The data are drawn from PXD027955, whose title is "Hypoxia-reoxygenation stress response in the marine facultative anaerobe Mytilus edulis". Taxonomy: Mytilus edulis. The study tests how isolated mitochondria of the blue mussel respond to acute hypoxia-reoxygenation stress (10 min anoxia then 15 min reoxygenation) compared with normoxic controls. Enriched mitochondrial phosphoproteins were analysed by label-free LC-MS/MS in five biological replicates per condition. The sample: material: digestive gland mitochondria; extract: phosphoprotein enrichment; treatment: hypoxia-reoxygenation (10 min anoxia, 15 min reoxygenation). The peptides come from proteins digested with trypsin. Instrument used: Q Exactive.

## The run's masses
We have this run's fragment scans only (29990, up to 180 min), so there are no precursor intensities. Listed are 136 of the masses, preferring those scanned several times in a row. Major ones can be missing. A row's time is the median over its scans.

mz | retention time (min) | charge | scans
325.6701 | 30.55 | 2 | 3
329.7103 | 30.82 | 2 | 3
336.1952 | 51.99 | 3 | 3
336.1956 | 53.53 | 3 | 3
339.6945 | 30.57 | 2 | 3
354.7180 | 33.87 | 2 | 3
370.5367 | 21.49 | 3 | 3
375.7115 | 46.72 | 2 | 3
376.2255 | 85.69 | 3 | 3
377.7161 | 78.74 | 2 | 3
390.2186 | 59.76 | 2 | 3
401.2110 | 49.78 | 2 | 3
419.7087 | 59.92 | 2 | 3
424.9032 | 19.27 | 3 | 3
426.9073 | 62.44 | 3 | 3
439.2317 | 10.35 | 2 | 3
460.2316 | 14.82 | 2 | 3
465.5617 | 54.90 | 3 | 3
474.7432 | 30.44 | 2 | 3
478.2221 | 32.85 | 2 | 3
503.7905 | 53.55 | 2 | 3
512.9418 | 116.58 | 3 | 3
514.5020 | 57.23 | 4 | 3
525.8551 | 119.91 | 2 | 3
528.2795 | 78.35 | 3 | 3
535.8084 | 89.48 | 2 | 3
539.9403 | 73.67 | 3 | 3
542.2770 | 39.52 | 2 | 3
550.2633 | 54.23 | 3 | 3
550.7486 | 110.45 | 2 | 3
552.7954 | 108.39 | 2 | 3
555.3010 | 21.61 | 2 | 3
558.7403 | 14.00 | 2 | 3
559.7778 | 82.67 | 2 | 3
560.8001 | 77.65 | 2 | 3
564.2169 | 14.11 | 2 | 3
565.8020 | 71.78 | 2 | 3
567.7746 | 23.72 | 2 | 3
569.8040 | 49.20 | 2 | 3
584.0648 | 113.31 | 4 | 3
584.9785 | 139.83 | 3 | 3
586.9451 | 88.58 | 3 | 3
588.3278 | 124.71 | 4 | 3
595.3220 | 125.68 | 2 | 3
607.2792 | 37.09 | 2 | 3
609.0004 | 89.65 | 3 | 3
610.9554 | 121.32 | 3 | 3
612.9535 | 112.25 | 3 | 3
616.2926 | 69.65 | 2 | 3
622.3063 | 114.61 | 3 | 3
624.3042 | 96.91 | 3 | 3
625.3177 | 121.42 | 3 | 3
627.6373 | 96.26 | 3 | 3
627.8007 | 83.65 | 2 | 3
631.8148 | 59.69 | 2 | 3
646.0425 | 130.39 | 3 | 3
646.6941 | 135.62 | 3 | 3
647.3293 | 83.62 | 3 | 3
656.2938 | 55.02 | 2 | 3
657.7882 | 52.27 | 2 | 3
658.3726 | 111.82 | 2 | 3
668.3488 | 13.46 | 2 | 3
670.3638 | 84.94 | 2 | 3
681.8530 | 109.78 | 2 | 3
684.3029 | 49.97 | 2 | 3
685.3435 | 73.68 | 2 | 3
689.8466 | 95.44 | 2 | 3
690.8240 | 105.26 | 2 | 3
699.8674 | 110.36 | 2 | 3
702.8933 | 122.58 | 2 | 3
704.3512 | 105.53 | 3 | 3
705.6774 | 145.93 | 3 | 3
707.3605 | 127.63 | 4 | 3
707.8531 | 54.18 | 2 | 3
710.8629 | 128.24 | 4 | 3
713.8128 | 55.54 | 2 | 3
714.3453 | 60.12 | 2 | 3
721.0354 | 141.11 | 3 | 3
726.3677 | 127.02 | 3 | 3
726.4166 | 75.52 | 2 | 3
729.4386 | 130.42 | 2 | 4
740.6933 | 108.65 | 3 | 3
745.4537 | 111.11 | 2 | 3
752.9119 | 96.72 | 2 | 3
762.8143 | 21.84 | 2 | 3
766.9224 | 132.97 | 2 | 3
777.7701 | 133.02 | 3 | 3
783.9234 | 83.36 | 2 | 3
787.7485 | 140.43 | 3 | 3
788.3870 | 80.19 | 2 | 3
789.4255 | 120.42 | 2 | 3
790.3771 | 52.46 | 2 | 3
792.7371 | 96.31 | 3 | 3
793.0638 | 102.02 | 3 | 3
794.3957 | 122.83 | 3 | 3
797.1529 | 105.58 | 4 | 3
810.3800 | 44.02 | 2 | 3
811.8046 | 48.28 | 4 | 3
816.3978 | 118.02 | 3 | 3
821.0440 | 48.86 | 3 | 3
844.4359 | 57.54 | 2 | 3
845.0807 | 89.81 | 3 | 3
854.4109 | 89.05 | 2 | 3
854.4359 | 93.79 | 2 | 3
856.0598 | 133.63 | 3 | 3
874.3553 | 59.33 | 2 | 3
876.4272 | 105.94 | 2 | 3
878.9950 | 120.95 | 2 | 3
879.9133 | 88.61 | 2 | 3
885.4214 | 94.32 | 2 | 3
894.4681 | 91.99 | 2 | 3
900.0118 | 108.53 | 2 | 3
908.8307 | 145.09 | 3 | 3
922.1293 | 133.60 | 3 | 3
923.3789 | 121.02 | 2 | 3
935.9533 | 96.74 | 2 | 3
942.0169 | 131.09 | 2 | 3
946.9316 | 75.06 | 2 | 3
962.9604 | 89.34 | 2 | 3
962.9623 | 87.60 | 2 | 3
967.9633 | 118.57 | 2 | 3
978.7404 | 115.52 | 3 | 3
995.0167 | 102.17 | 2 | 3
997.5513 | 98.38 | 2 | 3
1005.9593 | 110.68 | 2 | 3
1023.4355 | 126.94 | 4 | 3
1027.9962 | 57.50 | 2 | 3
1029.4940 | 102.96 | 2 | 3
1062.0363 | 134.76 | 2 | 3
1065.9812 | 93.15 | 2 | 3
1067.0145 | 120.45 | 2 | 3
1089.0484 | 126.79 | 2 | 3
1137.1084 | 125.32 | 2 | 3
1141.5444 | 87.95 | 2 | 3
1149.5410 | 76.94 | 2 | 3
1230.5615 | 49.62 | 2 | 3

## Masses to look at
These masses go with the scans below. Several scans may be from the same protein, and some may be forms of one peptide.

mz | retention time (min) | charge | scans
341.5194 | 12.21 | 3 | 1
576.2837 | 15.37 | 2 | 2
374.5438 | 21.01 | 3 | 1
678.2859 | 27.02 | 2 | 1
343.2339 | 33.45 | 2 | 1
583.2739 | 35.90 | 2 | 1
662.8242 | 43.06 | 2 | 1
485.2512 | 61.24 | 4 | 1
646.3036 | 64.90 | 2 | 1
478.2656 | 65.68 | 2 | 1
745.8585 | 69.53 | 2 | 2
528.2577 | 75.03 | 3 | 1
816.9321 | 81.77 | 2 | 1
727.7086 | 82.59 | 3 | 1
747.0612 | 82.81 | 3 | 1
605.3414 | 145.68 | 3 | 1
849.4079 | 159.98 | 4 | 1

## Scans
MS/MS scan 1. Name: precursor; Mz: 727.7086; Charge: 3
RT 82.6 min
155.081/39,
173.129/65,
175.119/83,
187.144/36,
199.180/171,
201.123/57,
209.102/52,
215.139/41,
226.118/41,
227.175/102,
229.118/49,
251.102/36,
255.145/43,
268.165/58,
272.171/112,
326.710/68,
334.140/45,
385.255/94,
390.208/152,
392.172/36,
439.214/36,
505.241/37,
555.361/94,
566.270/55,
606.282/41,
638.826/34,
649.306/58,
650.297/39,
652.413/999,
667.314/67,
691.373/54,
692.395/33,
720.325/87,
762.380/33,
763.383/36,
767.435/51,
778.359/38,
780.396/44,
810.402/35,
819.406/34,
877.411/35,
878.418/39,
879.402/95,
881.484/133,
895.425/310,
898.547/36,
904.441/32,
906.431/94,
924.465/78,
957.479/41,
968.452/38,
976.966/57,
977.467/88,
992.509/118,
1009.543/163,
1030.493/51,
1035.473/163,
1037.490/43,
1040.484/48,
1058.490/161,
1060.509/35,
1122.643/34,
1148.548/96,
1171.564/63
Interpretation: LIFADAGTNKIESVNTDGTGR at M+2, probability 99%
Source protein: LRP5_6 (MEDL_45091, A0A8S3TL55)
Peaks accounted for: y1 175.119, y4 390.208, y5 505.241, y6 606.282, y7 720.325, y9 906.431, y10 1035.473, y11 1148.548, y12++ 638.826, y16++ 810.402, y19++ 976.966, b2 227.175, y11-NH3++ 566.270, y19-NH3++ 968.452, a2 199.180, internal FAD 334.140, y19++ iso1 977.467

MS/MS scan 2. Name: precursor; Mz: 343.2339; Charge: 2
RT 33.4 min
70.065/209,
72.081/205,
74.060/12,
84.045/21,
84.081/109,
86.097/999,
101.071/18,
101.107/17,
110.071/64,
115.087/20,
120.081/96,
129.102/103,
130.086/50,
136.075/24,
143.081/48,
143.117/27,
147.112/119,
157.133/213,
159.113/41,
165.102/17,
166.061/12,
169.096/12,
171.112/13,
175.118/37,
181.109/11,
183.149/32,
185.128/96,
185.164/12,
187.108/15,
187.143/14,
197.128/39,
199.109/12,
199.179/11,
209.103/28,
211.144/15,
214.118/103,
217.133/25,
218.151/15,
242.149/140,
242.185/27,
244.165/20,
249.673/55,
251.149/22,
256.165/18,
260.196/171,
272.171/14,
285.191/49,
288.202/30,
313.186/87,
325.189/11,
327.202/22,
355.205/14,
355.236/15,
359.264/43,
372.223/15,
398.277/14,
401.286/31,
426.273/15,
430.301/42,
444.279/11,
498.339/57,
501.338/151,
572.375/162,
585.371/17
Interpretation: LAAAVLK, probability 99%
Source protein: Ribosomal protein L19 (MEDL_64797, A0A8S3V9Q3)
Peaks accounted for: y1 147.112, y2 260.196, y3 359.264, y4 430.301, y5 501.338, y6 572.375, b2 185.128, b3 256.165, b4 327.202, b5 426.273, y1-H2O 129.102, y1-NH3 130.086, y2-H2O 242.185, a2 157.133, a5 398.277, internal AA-CO 115.087, internal AA 143.081, internal AV-CO 143.117, internal AV 171.112, internal AAA 214.118, internal AAV 242.149, internal AAAV 313.186, internal AAVL 355.236, immonium V 72.081, immonium K-NH3 84.081, immonium L/I 86.097, immonium K 101.107

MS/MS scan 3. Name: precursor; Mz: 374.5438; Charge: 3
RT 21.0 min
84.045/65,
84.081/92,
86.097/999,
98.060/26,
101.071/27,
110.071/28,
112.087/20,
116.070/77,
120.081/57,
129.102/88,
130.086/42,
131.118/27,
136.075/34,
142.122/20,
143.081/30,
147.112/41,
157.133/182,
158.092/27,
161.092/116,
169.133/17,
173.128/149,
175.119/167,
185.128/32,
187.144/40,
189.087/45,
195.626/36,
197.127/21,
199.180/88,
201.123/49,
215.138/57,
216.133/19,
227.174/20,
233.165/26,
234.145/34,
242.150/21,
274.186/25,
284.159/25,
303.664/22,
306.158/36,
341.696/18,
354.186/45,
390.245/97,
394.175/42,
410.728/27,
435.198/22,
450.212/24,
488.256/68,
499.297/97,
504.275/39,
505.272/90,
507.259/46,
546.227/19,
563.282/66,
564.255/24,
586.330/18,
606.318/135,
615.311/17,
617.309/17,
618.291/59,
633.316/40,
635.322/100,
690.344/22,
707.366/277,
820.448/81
Interpretation: TSIITTDSKR, probability 99%
Source protein: LRP5_6 (MEDL_45091, A0A8S3TL55)
Peaks accounted for: y1 175.119, y3 390.245, y3++ 195.626, y4 505.272, y5 606.318, y5++ 303.664, y6 707.366, y6++ 354.186, y7 820.448, y7++ 410.728, b2 189.087, y1-NH3 158.092, y6-NH3 690.344, b3-H2O 284.159, a2 161.092, internal SI-CO 173.128, internal IT-CO 187.144, internal IT-H2O 197.127, internal II-CO 199.180, internal SI 201.123, internal IT 215.138, internal SK 216.133, internal II 227.174, immonium K-NH3 84.081, immonium L/I 86.097, immonium R-NH3 112.087

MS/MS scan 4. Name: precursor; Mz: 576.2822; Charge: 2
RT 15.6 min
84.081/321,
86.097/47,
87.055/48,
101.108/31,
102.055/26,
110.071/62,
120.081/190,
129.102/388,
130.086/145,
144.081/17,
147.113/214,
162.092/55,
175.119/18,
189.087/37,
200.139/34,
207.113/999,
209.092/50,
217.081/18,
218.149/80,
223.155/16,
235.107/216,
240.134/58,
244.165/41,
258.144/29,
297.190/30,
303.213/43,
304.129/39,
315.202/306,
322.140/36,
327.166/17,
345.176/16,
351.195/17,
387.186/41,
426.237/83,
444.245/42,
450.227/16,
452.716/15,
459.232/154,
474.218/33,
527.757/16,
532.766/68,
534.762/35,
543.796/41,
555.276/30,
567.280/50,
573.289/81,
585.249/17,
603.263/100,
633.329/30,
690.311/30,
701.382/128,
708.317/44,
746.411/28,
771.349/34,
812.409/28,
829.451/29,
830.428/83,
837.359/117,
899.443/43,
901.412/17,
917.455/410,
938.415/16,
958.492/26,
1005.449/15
Interpretation: SFSEKEEPAK, probability 99%
Source protein: Ribosomal protein L19 (MEDL_64797, A0A8S3V9Q3)
Peaks accounted for: y1 147.113, y2 218.149, y3 315.202, y4 444.245, y5 573.289, y6 701.382, y6++ 351.195, y7 830.428, y8 917.455, y8++ 459.232, y9++ 532.766, b2 235.107, b3 322.140, b6 708.317, b7 837.359, b9 1005.449, y1-H2O 129.102, y1-NH3 130.086, y2-H2O 200.139, y3-H2O 297.190, y4-H2O 426.237, y5-H2O 555.276, y7-H2O 812.409, y8-H2O 899.443, y8-H2O++ 450.227, b3-H2O 304.129, b6-H2O 690.311, a2 207.113, p-H2O++ 567.280, internal SE-CO 189.087, internal SE 217.081, internal EK-H2O 240.134, internal EK 258.144, internal SEK-H2O 327.166, internal SEK 345.176, internal EKE 387.186, internal SEKE 474.218, immonium K-NH3 84.081, immonium K 101.108, immonium E 102.055, immonium F 120.081

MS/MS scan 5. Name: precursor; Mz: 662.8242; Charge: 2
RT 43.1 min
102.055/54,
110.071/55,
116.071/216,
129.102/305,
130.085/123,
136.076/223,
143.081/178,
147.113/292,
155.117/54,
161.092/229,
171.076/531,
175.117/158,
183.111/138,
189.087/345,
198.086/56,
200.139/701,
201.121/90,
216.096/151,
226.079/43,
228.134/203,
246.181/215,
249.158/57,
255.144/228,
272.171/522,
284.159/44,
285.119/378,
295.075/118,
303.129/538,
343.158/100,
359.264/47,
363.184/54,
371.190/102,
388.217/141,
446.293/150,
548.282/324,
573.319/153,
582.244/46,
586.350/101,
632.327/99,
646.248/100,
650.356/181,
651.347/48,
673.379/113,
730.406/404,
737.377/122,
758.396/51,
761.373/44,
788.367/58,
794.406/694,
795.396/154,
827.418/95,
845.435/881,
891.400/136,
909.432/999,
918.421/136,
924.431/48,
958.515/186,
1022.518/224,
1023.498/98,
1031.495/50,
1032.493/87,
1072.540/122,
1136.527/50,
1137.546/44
Interpretation: STNIDGSGM(+15.99)SIVK, probability 99%
Source protein: LRP5_6 (MEDL_45091, A0A8S3TL55)
Peaks accounted for: y1 147.113, y2 246.181, y3 359.264, y4 446.293, y6 650.356, y8 794.406, y9 909.432, y10 1022.518, b2 189.087, b3 303.129, y1-H2O 129.102, y1-NH3 130.085, y8-CH4SO 730.406, y9-CH4SO 845.435, y10-CH4SO 958.515, b2-H2O 171.076, b3-H2O 285.119, a2 161.092, internal NID 343.158

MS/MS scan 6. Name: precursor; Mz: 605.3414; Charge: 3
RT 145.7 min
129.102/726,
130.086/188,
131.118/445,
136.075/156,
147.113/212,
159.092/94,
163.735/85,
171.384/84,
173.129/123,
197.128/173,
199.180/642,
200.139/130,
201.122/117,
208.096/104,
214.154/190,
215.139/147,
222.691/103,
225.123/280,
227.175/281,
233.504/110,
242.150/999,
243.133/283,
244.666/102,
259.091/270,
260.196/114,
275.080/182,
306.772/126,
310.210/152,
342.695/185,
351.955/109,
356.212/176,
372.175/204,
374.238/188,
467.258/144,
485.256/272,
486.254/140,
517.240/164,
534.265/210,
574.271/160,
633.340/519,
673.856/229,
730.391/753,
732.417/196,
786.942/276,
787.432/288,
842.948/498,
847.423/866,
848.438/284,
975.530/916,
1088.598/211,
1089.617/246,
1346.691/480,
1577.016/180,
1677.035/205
Interpretation: IQIIEEIKDVVC(+57.02)NLK, probability 99%
Source protein: CFAP44 (MEDL_50298, A0A8S3U6V3)
Peaks accounted for: y1 147.113, y2 260.196, y3 374.238, y4 534.265, y5 633.340, y6 732.417, y7 847.423, y8 975.530, y9 1088.598, y11 1346.691, y11++ 673.856, y12++ 730.391, y13++ 786.942, b2 242.150, y1-H2O 129.102, y1-NH3 130.086, y4-NH3 517.240, b2-NH3 225.123, a2 214.154, internal II-CO 199.180, internal IE-CO 215.139, internal II 227.175, internal IE 243.133, internal EE 259.091, internal C(+57.02)N 275.080, internal IEE 372.175, internal EIKD 486.254

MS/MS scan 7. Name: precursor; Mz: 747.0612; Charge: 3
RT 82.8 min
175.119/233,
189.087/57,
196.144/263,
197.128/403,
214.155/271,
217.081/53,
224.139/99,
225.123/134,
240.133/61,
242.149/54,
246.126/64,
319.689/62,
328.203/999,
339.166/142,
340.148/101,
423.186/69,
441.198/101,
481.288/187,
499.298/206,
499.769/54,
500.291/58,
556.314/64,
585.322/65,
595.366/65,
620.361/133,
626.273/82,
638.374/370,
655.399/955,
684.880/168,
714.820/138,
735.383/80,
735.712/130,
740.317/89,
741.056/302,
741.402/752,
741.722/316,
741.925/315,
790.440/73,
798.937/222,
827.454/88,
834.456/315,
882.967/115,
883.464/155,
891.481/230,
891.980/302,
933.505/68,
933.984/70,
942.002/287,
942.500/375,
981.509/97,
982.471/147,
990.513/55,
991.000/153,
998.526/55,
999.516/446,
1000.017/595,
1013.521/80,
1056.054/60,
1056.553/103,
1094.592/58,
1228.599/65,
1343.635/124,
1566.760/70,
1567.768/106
Interpretation: QLDTNADLEKIEVDPINRR, probability 99%
Source protein: LRP5_6 (MEDL_45091, A0A8S3TL55)
Peaks accounted for: y1 175.119, y5 655.399, y5++ 328.203, y8 998.526, y8++ 499.769, y9++ 556.314, y10++ 620.361, y11++ 684.880, y13++ 798.937, y14++ 834.456, y15++ 891.481, y16++ 942.002, y17++ 999.516, y18++ 1056.054, b2 242.149, b13++ 735.383, y5-NH3 638.374, y5-NH3++ 319.689, y8-NH3 981.509, y9-NH3 1094.592, y15-NH3++ 882.967, y17-H2O++ 990.513, y17-NH3++ 991.000, b2-H2O 224.139, b2-NH3 225.123, b3-H2O 339.166, b3-NH3 340.148, b4-NH3 441.198, b6-NH3 626.273, b7-H2O 740.317, b14-H2O 1566.760, a2 214.155, p-H2O+++ 741.056, internal DT-CO 189.087, internal DT 217.081, internal PINR 481.288, y15-NH3++ iso1 883.464, y15++ iso1 891.980, y16++ iso1 942.500, y17++ iso1 1000.017, y18++ iso1 1056.553, b14-H2O iso1 1567.768

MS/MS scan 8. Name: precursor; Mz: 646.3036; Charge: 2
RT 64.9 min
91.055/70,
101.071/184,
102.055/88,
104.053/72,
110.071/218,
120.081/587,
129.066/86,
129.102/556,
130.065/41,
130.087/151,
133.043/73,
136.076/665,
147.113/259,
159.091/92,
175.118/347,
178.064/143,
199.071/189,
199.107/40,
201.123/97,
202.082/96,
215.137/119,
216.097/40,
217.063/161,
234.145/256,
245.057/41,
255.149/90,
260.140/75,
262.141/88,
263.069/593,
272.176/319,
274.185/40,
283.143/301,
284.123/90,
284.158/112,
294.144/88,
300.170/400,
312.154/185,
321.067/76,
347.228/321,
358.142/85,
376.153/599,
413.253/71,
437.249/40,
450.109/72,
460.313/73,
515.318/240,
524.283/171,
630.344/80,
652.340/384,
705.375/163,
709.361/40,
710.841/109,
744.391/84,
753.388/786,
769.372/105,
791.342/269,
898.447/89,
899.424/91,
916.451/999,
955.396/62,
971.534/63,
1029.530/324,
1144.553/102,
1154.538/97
Interpretation: M(+15.99)DLYTQSYVR, probability 99%
Source protein: LRP5_6 (MEDL_45091, A0A8S3TL55)
Peaks accounted for: y1 175.118, y2 274.185, y3 437.249, y4 524.283, y5 652.340, y6 753.388, y7 916.451, y8 1029.530, y9 1144.553, b2 263.069, b3 376.153, y7-H2O 898.447, y7-NH3 899.424, b2-CH4SO 199.071, b2-H2O 245.057, b3-CH4SO 312.154, b3-H2O 358.142, internal QS 216.097, immonium Q 101.071, immonium M 104.053, immonium Y 136.076

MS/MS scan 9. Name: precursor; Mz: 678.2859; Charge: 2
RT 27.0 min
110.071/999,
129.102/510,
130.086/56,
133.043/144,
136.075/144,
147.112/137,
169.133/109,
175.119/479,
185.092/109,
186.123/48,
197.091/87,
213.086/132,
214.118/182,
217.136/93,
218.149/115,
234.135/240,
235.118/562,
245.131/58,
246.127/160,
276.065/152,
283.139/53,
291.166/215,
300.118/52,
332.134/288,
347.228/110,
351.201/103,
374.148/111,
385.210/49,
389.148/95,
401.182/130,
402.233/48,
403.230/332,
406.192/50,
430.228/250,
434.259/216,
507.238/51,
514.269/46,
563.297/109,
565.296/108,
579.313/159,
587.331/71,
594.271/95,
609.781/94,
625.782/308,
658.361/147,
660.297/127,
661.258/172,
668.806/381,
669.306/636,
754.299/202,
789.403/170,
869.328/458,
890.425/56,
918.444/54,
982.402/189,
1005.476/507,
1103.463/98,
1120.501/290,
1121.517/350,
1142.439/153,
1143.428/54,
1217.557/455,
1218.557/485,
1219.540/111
Interpretation: VNC(+57.02)IDC(+57.02)STDSGK, probability 90%
Source protein: DMXL (MEDL_12864, A0A8S3QQW5)
Peaks accounted for: y1 147.112, y3 291.166, y4 406.192, y5 507.238, y6 594.271, y7 754.299, y8 869.328, y10 1142.439, b2 214.118, b3 374.148, y1-H2O 129.102, y1-NH3 130.086, b2-NH3 197.091, a2 186.123, immonium C(cam) 133.043
Likely also present: HPDSEMAQNAVR [z=2] - y1 175.119, b2 235.118, y6 658.361, y7 789.403, y8 918.444, y9 1005.476, y10 1120.501, y11 1217.557

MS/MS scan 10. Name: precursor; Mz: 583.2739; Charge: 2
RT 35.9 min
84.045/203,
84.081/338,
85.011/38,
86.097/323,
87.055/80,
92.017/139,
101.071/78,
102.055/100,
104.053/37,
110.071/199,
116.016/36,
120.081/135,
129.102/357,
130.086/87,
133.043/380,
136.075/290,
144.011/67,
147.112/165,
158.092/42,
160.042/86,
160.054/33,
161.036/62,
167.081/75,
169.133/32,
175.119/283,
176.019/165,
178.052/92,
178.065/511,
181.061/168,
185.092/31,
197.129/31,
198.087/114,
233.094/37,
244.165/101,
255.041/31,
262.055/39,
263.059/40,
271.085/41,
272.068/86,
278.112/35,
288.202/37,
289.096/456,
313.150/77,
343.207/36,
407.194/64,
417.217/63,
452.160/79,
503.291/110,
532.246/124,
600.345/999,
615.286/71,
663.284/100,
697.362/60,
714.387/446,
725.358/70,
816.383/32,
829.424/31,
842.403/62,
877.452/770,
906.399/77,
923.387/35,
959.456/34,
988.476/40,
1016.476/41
Interpretation: C(+57.02)QYNPSQIR, probability 99%
Source protein: LRP5_6 (MEDL_45091, A0A8S3TL55)
Peaks accounted for: y1 175.119, y2 288.202, y4 503.291, y5 600.345, y6 714.387, y7 877.452, b2 289.096, b3 452.160, y1-NH3 158.092, y6-NH3 697.362, y8-NH3 988.476, b2-H2O 271.085, b2-NH3 272.068, a1 133.043, internal PS-H2O 167.081, internal PS 185.092, internal YN 278.112, internal PSQ 313.150, immonium Q-NH3 84.045, immonium L/I 86.097, immonium N 87.055, immonium Q 101.071, immonium Y 136.075

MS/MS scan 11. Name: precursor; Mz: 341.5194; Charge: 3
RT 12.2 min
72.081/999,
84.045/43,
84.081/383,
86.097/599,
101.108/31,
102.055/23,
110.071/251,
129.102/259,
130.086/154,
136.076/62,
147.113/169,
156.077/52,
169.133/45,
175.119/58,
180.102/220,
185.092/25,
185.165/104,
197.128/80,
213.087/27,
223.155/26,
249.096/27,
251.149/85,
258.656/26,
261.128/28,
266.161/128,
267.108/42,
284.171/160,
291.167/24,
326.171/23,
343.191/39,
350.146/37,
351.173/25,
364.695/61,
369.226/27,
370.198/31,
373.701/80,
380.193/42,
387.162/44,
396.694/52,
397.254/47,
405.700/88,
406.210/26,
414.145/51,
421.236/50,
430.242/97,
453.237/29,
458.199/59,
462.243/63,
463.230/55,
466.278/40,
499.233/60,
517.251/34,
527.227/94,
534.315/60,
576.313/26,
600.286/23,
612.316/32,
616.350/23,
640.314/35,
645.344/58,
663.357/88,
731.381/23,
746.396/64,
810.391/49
Interpretation: VLM(+15.99)EHIHK, probability 99%
Source protein: Ribosomal protein L19 (MEDL_64797, A0A8S3V9Q3)
Peaks accounted for: y1 147.113, y2 284.171, y3 397.254, y4 534.315, y5 663.357, y6 810.391, y6++ 405.700, y7++ 462.243, b6++ 370.198, y1-H2O 129.102, y1-NH3 130.086, y2-H2O 266.161, y5-H2O 645.344, y6-CH4SO 746.396, y6-CH4SO++ 373.701, y6-H2O++ 396.694, y7-CH4SO++ 430.242, y7-H2O++ 453.237, a2 185.165, internal HI-CO 223.155, internal EH-H2O 249.096, internal HI 251.149, internal LM(+15.99) 261.128, internal EH 267.108, internal EHI 380.193, internal M(+15.99)EH 414.145, internal EHIH 517.251, internal LM(+15.99)EH 527.227, immonium V 72.081, immonium E-H2O 84.045, immonium K-NH3 84.081, immonium L/I 86.097, immonium K 101.108, immonium E 102.055, immonium H 110.071

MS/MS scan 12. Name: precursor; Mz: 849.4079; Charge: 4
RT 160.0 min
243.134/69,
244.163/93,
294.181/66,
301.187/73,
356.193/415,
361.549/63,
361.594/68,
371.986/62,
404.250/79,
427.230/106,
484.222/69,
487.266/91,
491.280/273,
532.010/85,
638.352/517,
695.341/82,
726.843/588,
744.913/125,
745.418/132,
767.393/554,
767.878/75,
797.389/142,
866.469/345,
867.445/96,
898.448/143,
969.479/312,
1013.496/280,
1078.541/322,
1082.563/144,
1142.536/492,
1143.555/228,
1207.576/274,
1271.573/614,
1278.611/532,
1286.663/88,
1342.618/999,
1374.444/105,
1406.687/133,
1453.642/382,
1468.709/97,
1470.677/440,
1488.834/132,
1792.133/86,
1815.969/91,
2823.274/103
Interpretation: no confident match
Some peaks fit a peptide that may have been co-isolated: NIQAEEM(+15.99)VEFSSGLK [z=2] - b3 356.193, y4 404.250, b4 427.230, y5 491.280, y6 638.352, y7 767.393, y9 1013.496, y10 1142.536, y12 1342.618, y13 1470.677

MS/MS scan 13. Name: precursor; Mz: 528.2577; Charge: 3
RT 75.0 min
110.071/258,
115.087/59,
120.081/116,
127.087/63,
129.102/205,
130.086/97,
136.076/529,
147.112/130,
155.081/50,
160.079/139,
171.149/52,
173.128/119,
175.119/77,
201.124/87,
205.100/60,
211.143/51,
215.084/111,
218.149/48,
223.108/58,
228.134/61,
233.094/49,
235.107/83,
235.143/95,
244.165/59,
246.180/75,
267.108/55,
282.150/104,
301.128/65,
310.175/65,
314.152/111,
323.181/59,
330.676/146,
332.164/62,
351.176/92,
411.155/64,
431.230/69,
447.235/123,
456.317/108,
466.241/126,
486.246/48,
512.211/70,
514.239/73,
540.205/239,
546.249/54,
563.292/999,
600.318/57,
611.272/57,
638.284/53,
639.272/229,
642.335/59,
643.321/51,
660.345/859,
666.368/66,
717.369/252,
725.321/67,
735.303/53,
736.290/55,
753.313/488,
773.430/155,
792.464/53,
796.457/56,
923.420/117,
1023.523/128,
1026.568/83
Interpretation: DGTHEVNIGPPSFGR, probability 99%
Source protein: LRP5_6 (MEDL_45091, A0A8S3TL55)
Peaks accounted for: y1 175.119, y4 466.241, y5 563.292, y5++ 282.150, y6 660.345, y6++ 330.676, y7 717.369, b5 540.205, b6 639.272, b7 753.313, b9 923.420, y6-H2O 642.335, y6-NH3 643.321, b7-H2O 735.303, b7-NH3 736.290, a5 512.211, a7 725.321, internal GP-CO 127.087, internal GP 155.081, internal NI 228.134, internal SF 235.107, internal HE 267.108, immonium H 110.071, immonium F 120.081
Likely also present: MTVVQSYIGGVHYK [z=3] - y1 147.112, b2 233.094, y2 310.175, b3 332.164, b4 431.230, y3 447.235, y7 773.430, y9 1023.523

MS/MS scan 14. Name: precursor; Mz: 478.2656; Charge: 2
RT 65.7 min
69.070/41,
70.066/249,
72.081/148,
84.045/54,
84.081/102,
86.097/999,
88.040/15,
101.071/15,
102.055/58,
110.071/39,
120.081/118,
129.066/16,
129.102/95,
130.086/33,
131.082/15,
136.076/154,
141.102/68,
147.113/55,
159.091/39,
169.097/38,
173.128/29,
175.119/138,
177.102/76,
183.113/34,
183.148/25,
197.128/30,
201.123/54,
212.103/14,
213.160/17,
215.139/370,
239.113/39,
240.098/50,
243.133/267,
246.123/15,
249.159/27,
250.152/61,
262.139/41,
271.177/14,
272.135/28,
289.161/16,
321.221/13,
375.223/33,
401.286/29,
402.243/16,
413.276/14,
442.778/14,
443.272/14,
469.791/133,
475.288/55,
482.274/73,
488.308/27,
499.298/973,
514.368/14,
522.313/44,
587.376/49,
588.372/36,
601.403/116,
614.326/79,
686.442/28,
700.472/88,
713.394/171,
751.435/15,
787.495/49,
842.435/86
Interpretation: IEVDPINR, probability 95% / IEVDPLNR, probability 5%
Source protein: LRP5_6 (MEDL_45091, A0A8S3TL55)
Fragments explained for the first candidate: y1 175.119, y2 289.161, y3 402.243, y4 499.298, y4++ 250.152, y5 614.326, y6 713.394, y7 842.435, b2 243.133, y2-NH3 272.135, y4-NH3 482.274, a2 215.139, immonium P 70.066, immonium V 72.081, immonium E-H2O 84.045, immonium L/I 86.097, immonium D 88.040, immonium E 102.055
Likely also present: QQVSLLIR [z=2] - y3 401.286, y4 514.368, y5 601.403, y6 700.472

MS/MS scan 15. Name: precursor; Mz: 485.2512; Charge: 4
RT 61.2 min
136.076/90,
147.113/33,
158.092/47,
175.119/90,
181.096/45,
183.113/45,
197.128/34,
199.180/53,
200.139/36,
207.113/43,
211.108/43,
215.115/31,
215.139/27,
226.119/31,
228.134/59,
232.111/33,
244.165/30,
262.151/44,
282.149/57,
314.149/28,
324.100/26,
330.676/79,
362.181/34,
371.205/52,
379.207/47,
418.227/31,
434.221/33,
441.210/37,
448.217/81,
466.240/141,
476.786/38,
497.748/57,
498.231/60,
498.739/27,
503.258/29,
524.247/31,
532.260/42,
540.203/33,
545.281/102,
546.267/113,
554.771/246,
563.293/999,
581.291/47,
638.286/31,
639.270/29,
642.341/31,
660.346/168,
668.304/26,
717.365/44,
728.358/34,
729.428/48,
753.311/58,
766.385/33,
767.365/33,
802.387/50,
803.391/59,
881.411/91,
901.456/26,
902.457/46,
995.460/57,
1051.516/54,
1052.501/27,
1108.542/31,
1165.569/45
Against scan 13, this peptide measures about 355.22 Da heavier. Shared peaks include scan 13's y1, y4, y5, y5++, y6, y6++ and y7. Shifted by that mass: scan 13's b7 to 1108.542 (b10 here).
Interpretation: INKDGTHEVNIGPPSFGR, probability 99%
Source protein: LRP5_6 (MEDL_45091, A0A8S3TL55)
Peaks accounted for: y1 175.119, y3 379.207, y4 466.240, y5 563.293, y5++ 282.149, y6 660.346, y6++ 330.676, y7 717.365, b2 228.134, b7 766.385, b8++ 448.217, b9++ 497.748, b10 1108.542, b10++ 554.771, y1-NH3 158.092, y2-NH3 215.115, y3-NH3 362.181, y5-H2O 545.281, y5-NH3 546.267, y6-H2O 642.341, b2-NH3 211.108, b14-NH3++ 728.358, a2 200.139

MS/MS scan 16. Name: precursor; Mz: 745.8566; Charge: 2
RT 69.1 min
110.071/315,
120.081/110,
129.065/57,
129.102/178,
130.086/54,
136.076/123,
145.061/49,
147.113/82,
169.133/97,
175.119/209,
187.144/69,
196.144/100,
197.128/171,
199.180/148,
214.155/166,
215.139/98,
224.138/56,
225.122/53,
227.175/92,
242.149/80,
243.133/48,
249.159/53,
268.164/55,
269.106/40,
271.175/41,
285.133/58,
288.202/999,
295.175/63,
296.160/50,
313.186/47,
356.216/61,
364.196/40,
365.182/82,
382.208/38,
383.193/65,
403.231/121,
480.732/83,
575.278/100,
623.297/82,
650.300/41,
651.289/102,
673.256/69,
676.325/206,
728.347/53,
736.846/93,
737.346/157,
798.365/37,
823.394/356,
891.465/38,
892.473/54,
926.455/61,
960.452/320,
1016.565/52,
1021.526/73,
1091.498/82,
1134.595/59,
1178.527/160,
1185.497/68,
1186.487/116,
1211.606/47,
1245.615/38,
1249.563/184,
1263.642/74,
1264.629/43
Interpretation: QLASMHFTGDDIR, probability 99%
Source protein: LRP5_6 (MEDL_45091, A0A8S3TL55)
Peaks accounted for: y1 175.119, y2 288.202, y3 403.231, y5 575.278, y6 676.325, y7 823.394, y8 960.452, y8++ 480.732, y9 1091.498, y10 1178.527, y11 1249.563, b2 242.149, b3 313.186, y2-NH3 271.175, b2-H2O 224.138, b2-NH3 225.122, b3-H2O 295.175, b3-NH3 296.160, b4-H2O 382.208, b4-NH3 383.193, b6-H2O 650.300, b6-NH3 651.289, b7-NH3 798.365, b11-H2O 1185.497, b11-NH3 1186.487, a2 214.155, p-H2O++ 736.846, p-NH3++ 737.346, internal MH 269.106, internal HF 285.133, immonium H 110.071, immonium F 120.081

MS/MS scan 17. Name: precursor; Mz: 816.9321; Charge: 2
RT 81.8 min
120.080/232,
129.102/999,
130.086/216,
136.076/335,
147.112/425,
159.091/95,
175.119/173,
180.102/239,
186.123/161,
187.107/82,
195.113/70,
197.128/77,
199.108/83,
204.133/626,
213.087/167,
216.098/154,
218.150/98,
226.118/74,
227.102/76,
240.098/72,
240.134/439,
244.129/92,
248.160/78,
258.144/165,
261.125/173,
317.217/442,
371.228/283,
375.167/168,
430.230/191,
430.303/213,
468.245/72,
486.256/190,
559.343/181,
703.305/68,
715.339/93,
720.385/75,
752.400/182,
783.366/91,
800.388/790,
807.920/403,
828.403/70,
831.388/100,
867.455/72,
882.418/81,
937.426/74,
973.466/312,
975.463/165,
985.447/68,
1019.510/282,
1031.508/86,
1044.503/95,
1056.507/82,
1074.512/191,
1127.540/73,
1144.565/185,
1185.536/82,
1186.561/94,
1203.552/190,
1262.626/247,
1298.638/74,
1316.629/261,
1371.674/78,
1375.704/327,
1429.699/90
Interpretation: EKLDKDDMVELLGK, probability 99%
Source protein: AFG3 (MEDL_41289, A0A8S3TCP5)
Peaks accounted for: y1 147.112, y2 204.133, y3 317.217, y4 430.303, y5 559.343, y9 1019.510, y11 1262.626, y12 1375.704, y13++ 752.400, b2 258.144, b3 371.228, b4 486.256, b9 1074.512, b10 1203.552, b11 1316.629, y1-H2O 129.102, y1-NH3 130.086, y2-H2O 186.123, y2-NH3 187.107, b2-H2O 240.134, b4-H2O 468.245, b9-H2O 1056.507, b10-H2O 1185.536, p-H2O++ 807.920, internal DK 244.129

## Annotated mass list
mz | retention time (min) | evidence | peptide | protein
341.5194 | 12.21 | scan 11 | VLM(+15.99)EHIHK | Ribosomal protein L19 (A0A8S3V9Q3)
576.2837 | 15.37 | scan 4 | SFSEKEEPAK | Ribosomal protein L19 (A0A8S3V9Q3)
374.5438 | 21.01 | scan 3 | TSIITTDSKR | LRP5_6 (A0A8S3TL55)
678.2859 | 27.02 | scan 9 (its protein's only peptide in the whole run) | VNC(+57.02)IDC(+57.02)STDSGK | DMXL (A0A8S3QQW5) (rests on one peptide)
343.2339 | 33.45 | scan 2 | LAAAVLK | Ribosomal protein L19 (A0A8S3V9Q3)
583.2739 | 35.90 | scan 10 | C(+57.02)QYNPSQIR | LRP5_6 (A0A8S3TL55)
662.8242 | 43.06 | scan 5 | STNIDGSGM(+15.99)SIVK | LRP5_6 (A0A8S3TL55)
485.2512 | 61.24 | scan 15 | INKDGTHEVNIGPPSFGR | LRP5_6 (A0A8S3TL55)
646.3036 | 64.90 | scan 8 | M(+15.99)DLYTQSYVR | LRP5_6 (A0A8S3TL55)
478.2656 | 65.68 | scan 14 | IEVDPINR | LRP5_6 (A0A8S3TL55)
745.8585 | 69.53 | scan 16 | QLASMHFTGDDIR | LRP5_6 (A0A8S3TL55)
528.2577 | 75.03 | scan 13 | DGTHEVNIGPPSFGR | LRP5_6 (A0A8S3TL55)
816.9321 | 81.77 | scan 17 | EKLDKDDMVELLGK | AFG3 (A0A8S3TCP5)
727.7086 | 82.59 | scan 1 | LIFADAGTNKIESVNTDGTGR at M+2 | LRP5_6 (A0A8S3TL55)
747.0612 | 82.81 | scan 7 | QLDTNADLEKIEVDPINRR | LRP5_6 (A0A8S3TL55)
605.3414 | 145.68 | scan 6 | IQIIEEIKDVVC(+57.02)NLK | CFAP44 (A0A8S3U6V3)
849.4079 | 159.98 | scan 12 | unlabelled | -

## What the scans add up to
- Scans 1, 3, 5, 7, 8, 10, 13, 14, 15 and 16: 10 peptides of LRP5_6 (MEDL_45091, A0A8S3TL55). These scans cover residues 283-292, 322-334, 338-356, 605-623, 671-683, 789-809 and 843-860 of its 869 residues.
- Scans 2, 4 and 11: 3 peptides of Ribosomal protein L19 (MEDL_64797, A0A8S3V9Q3). These scans cover residues 10-16, 137-144 and 187-196 of its 197 residues.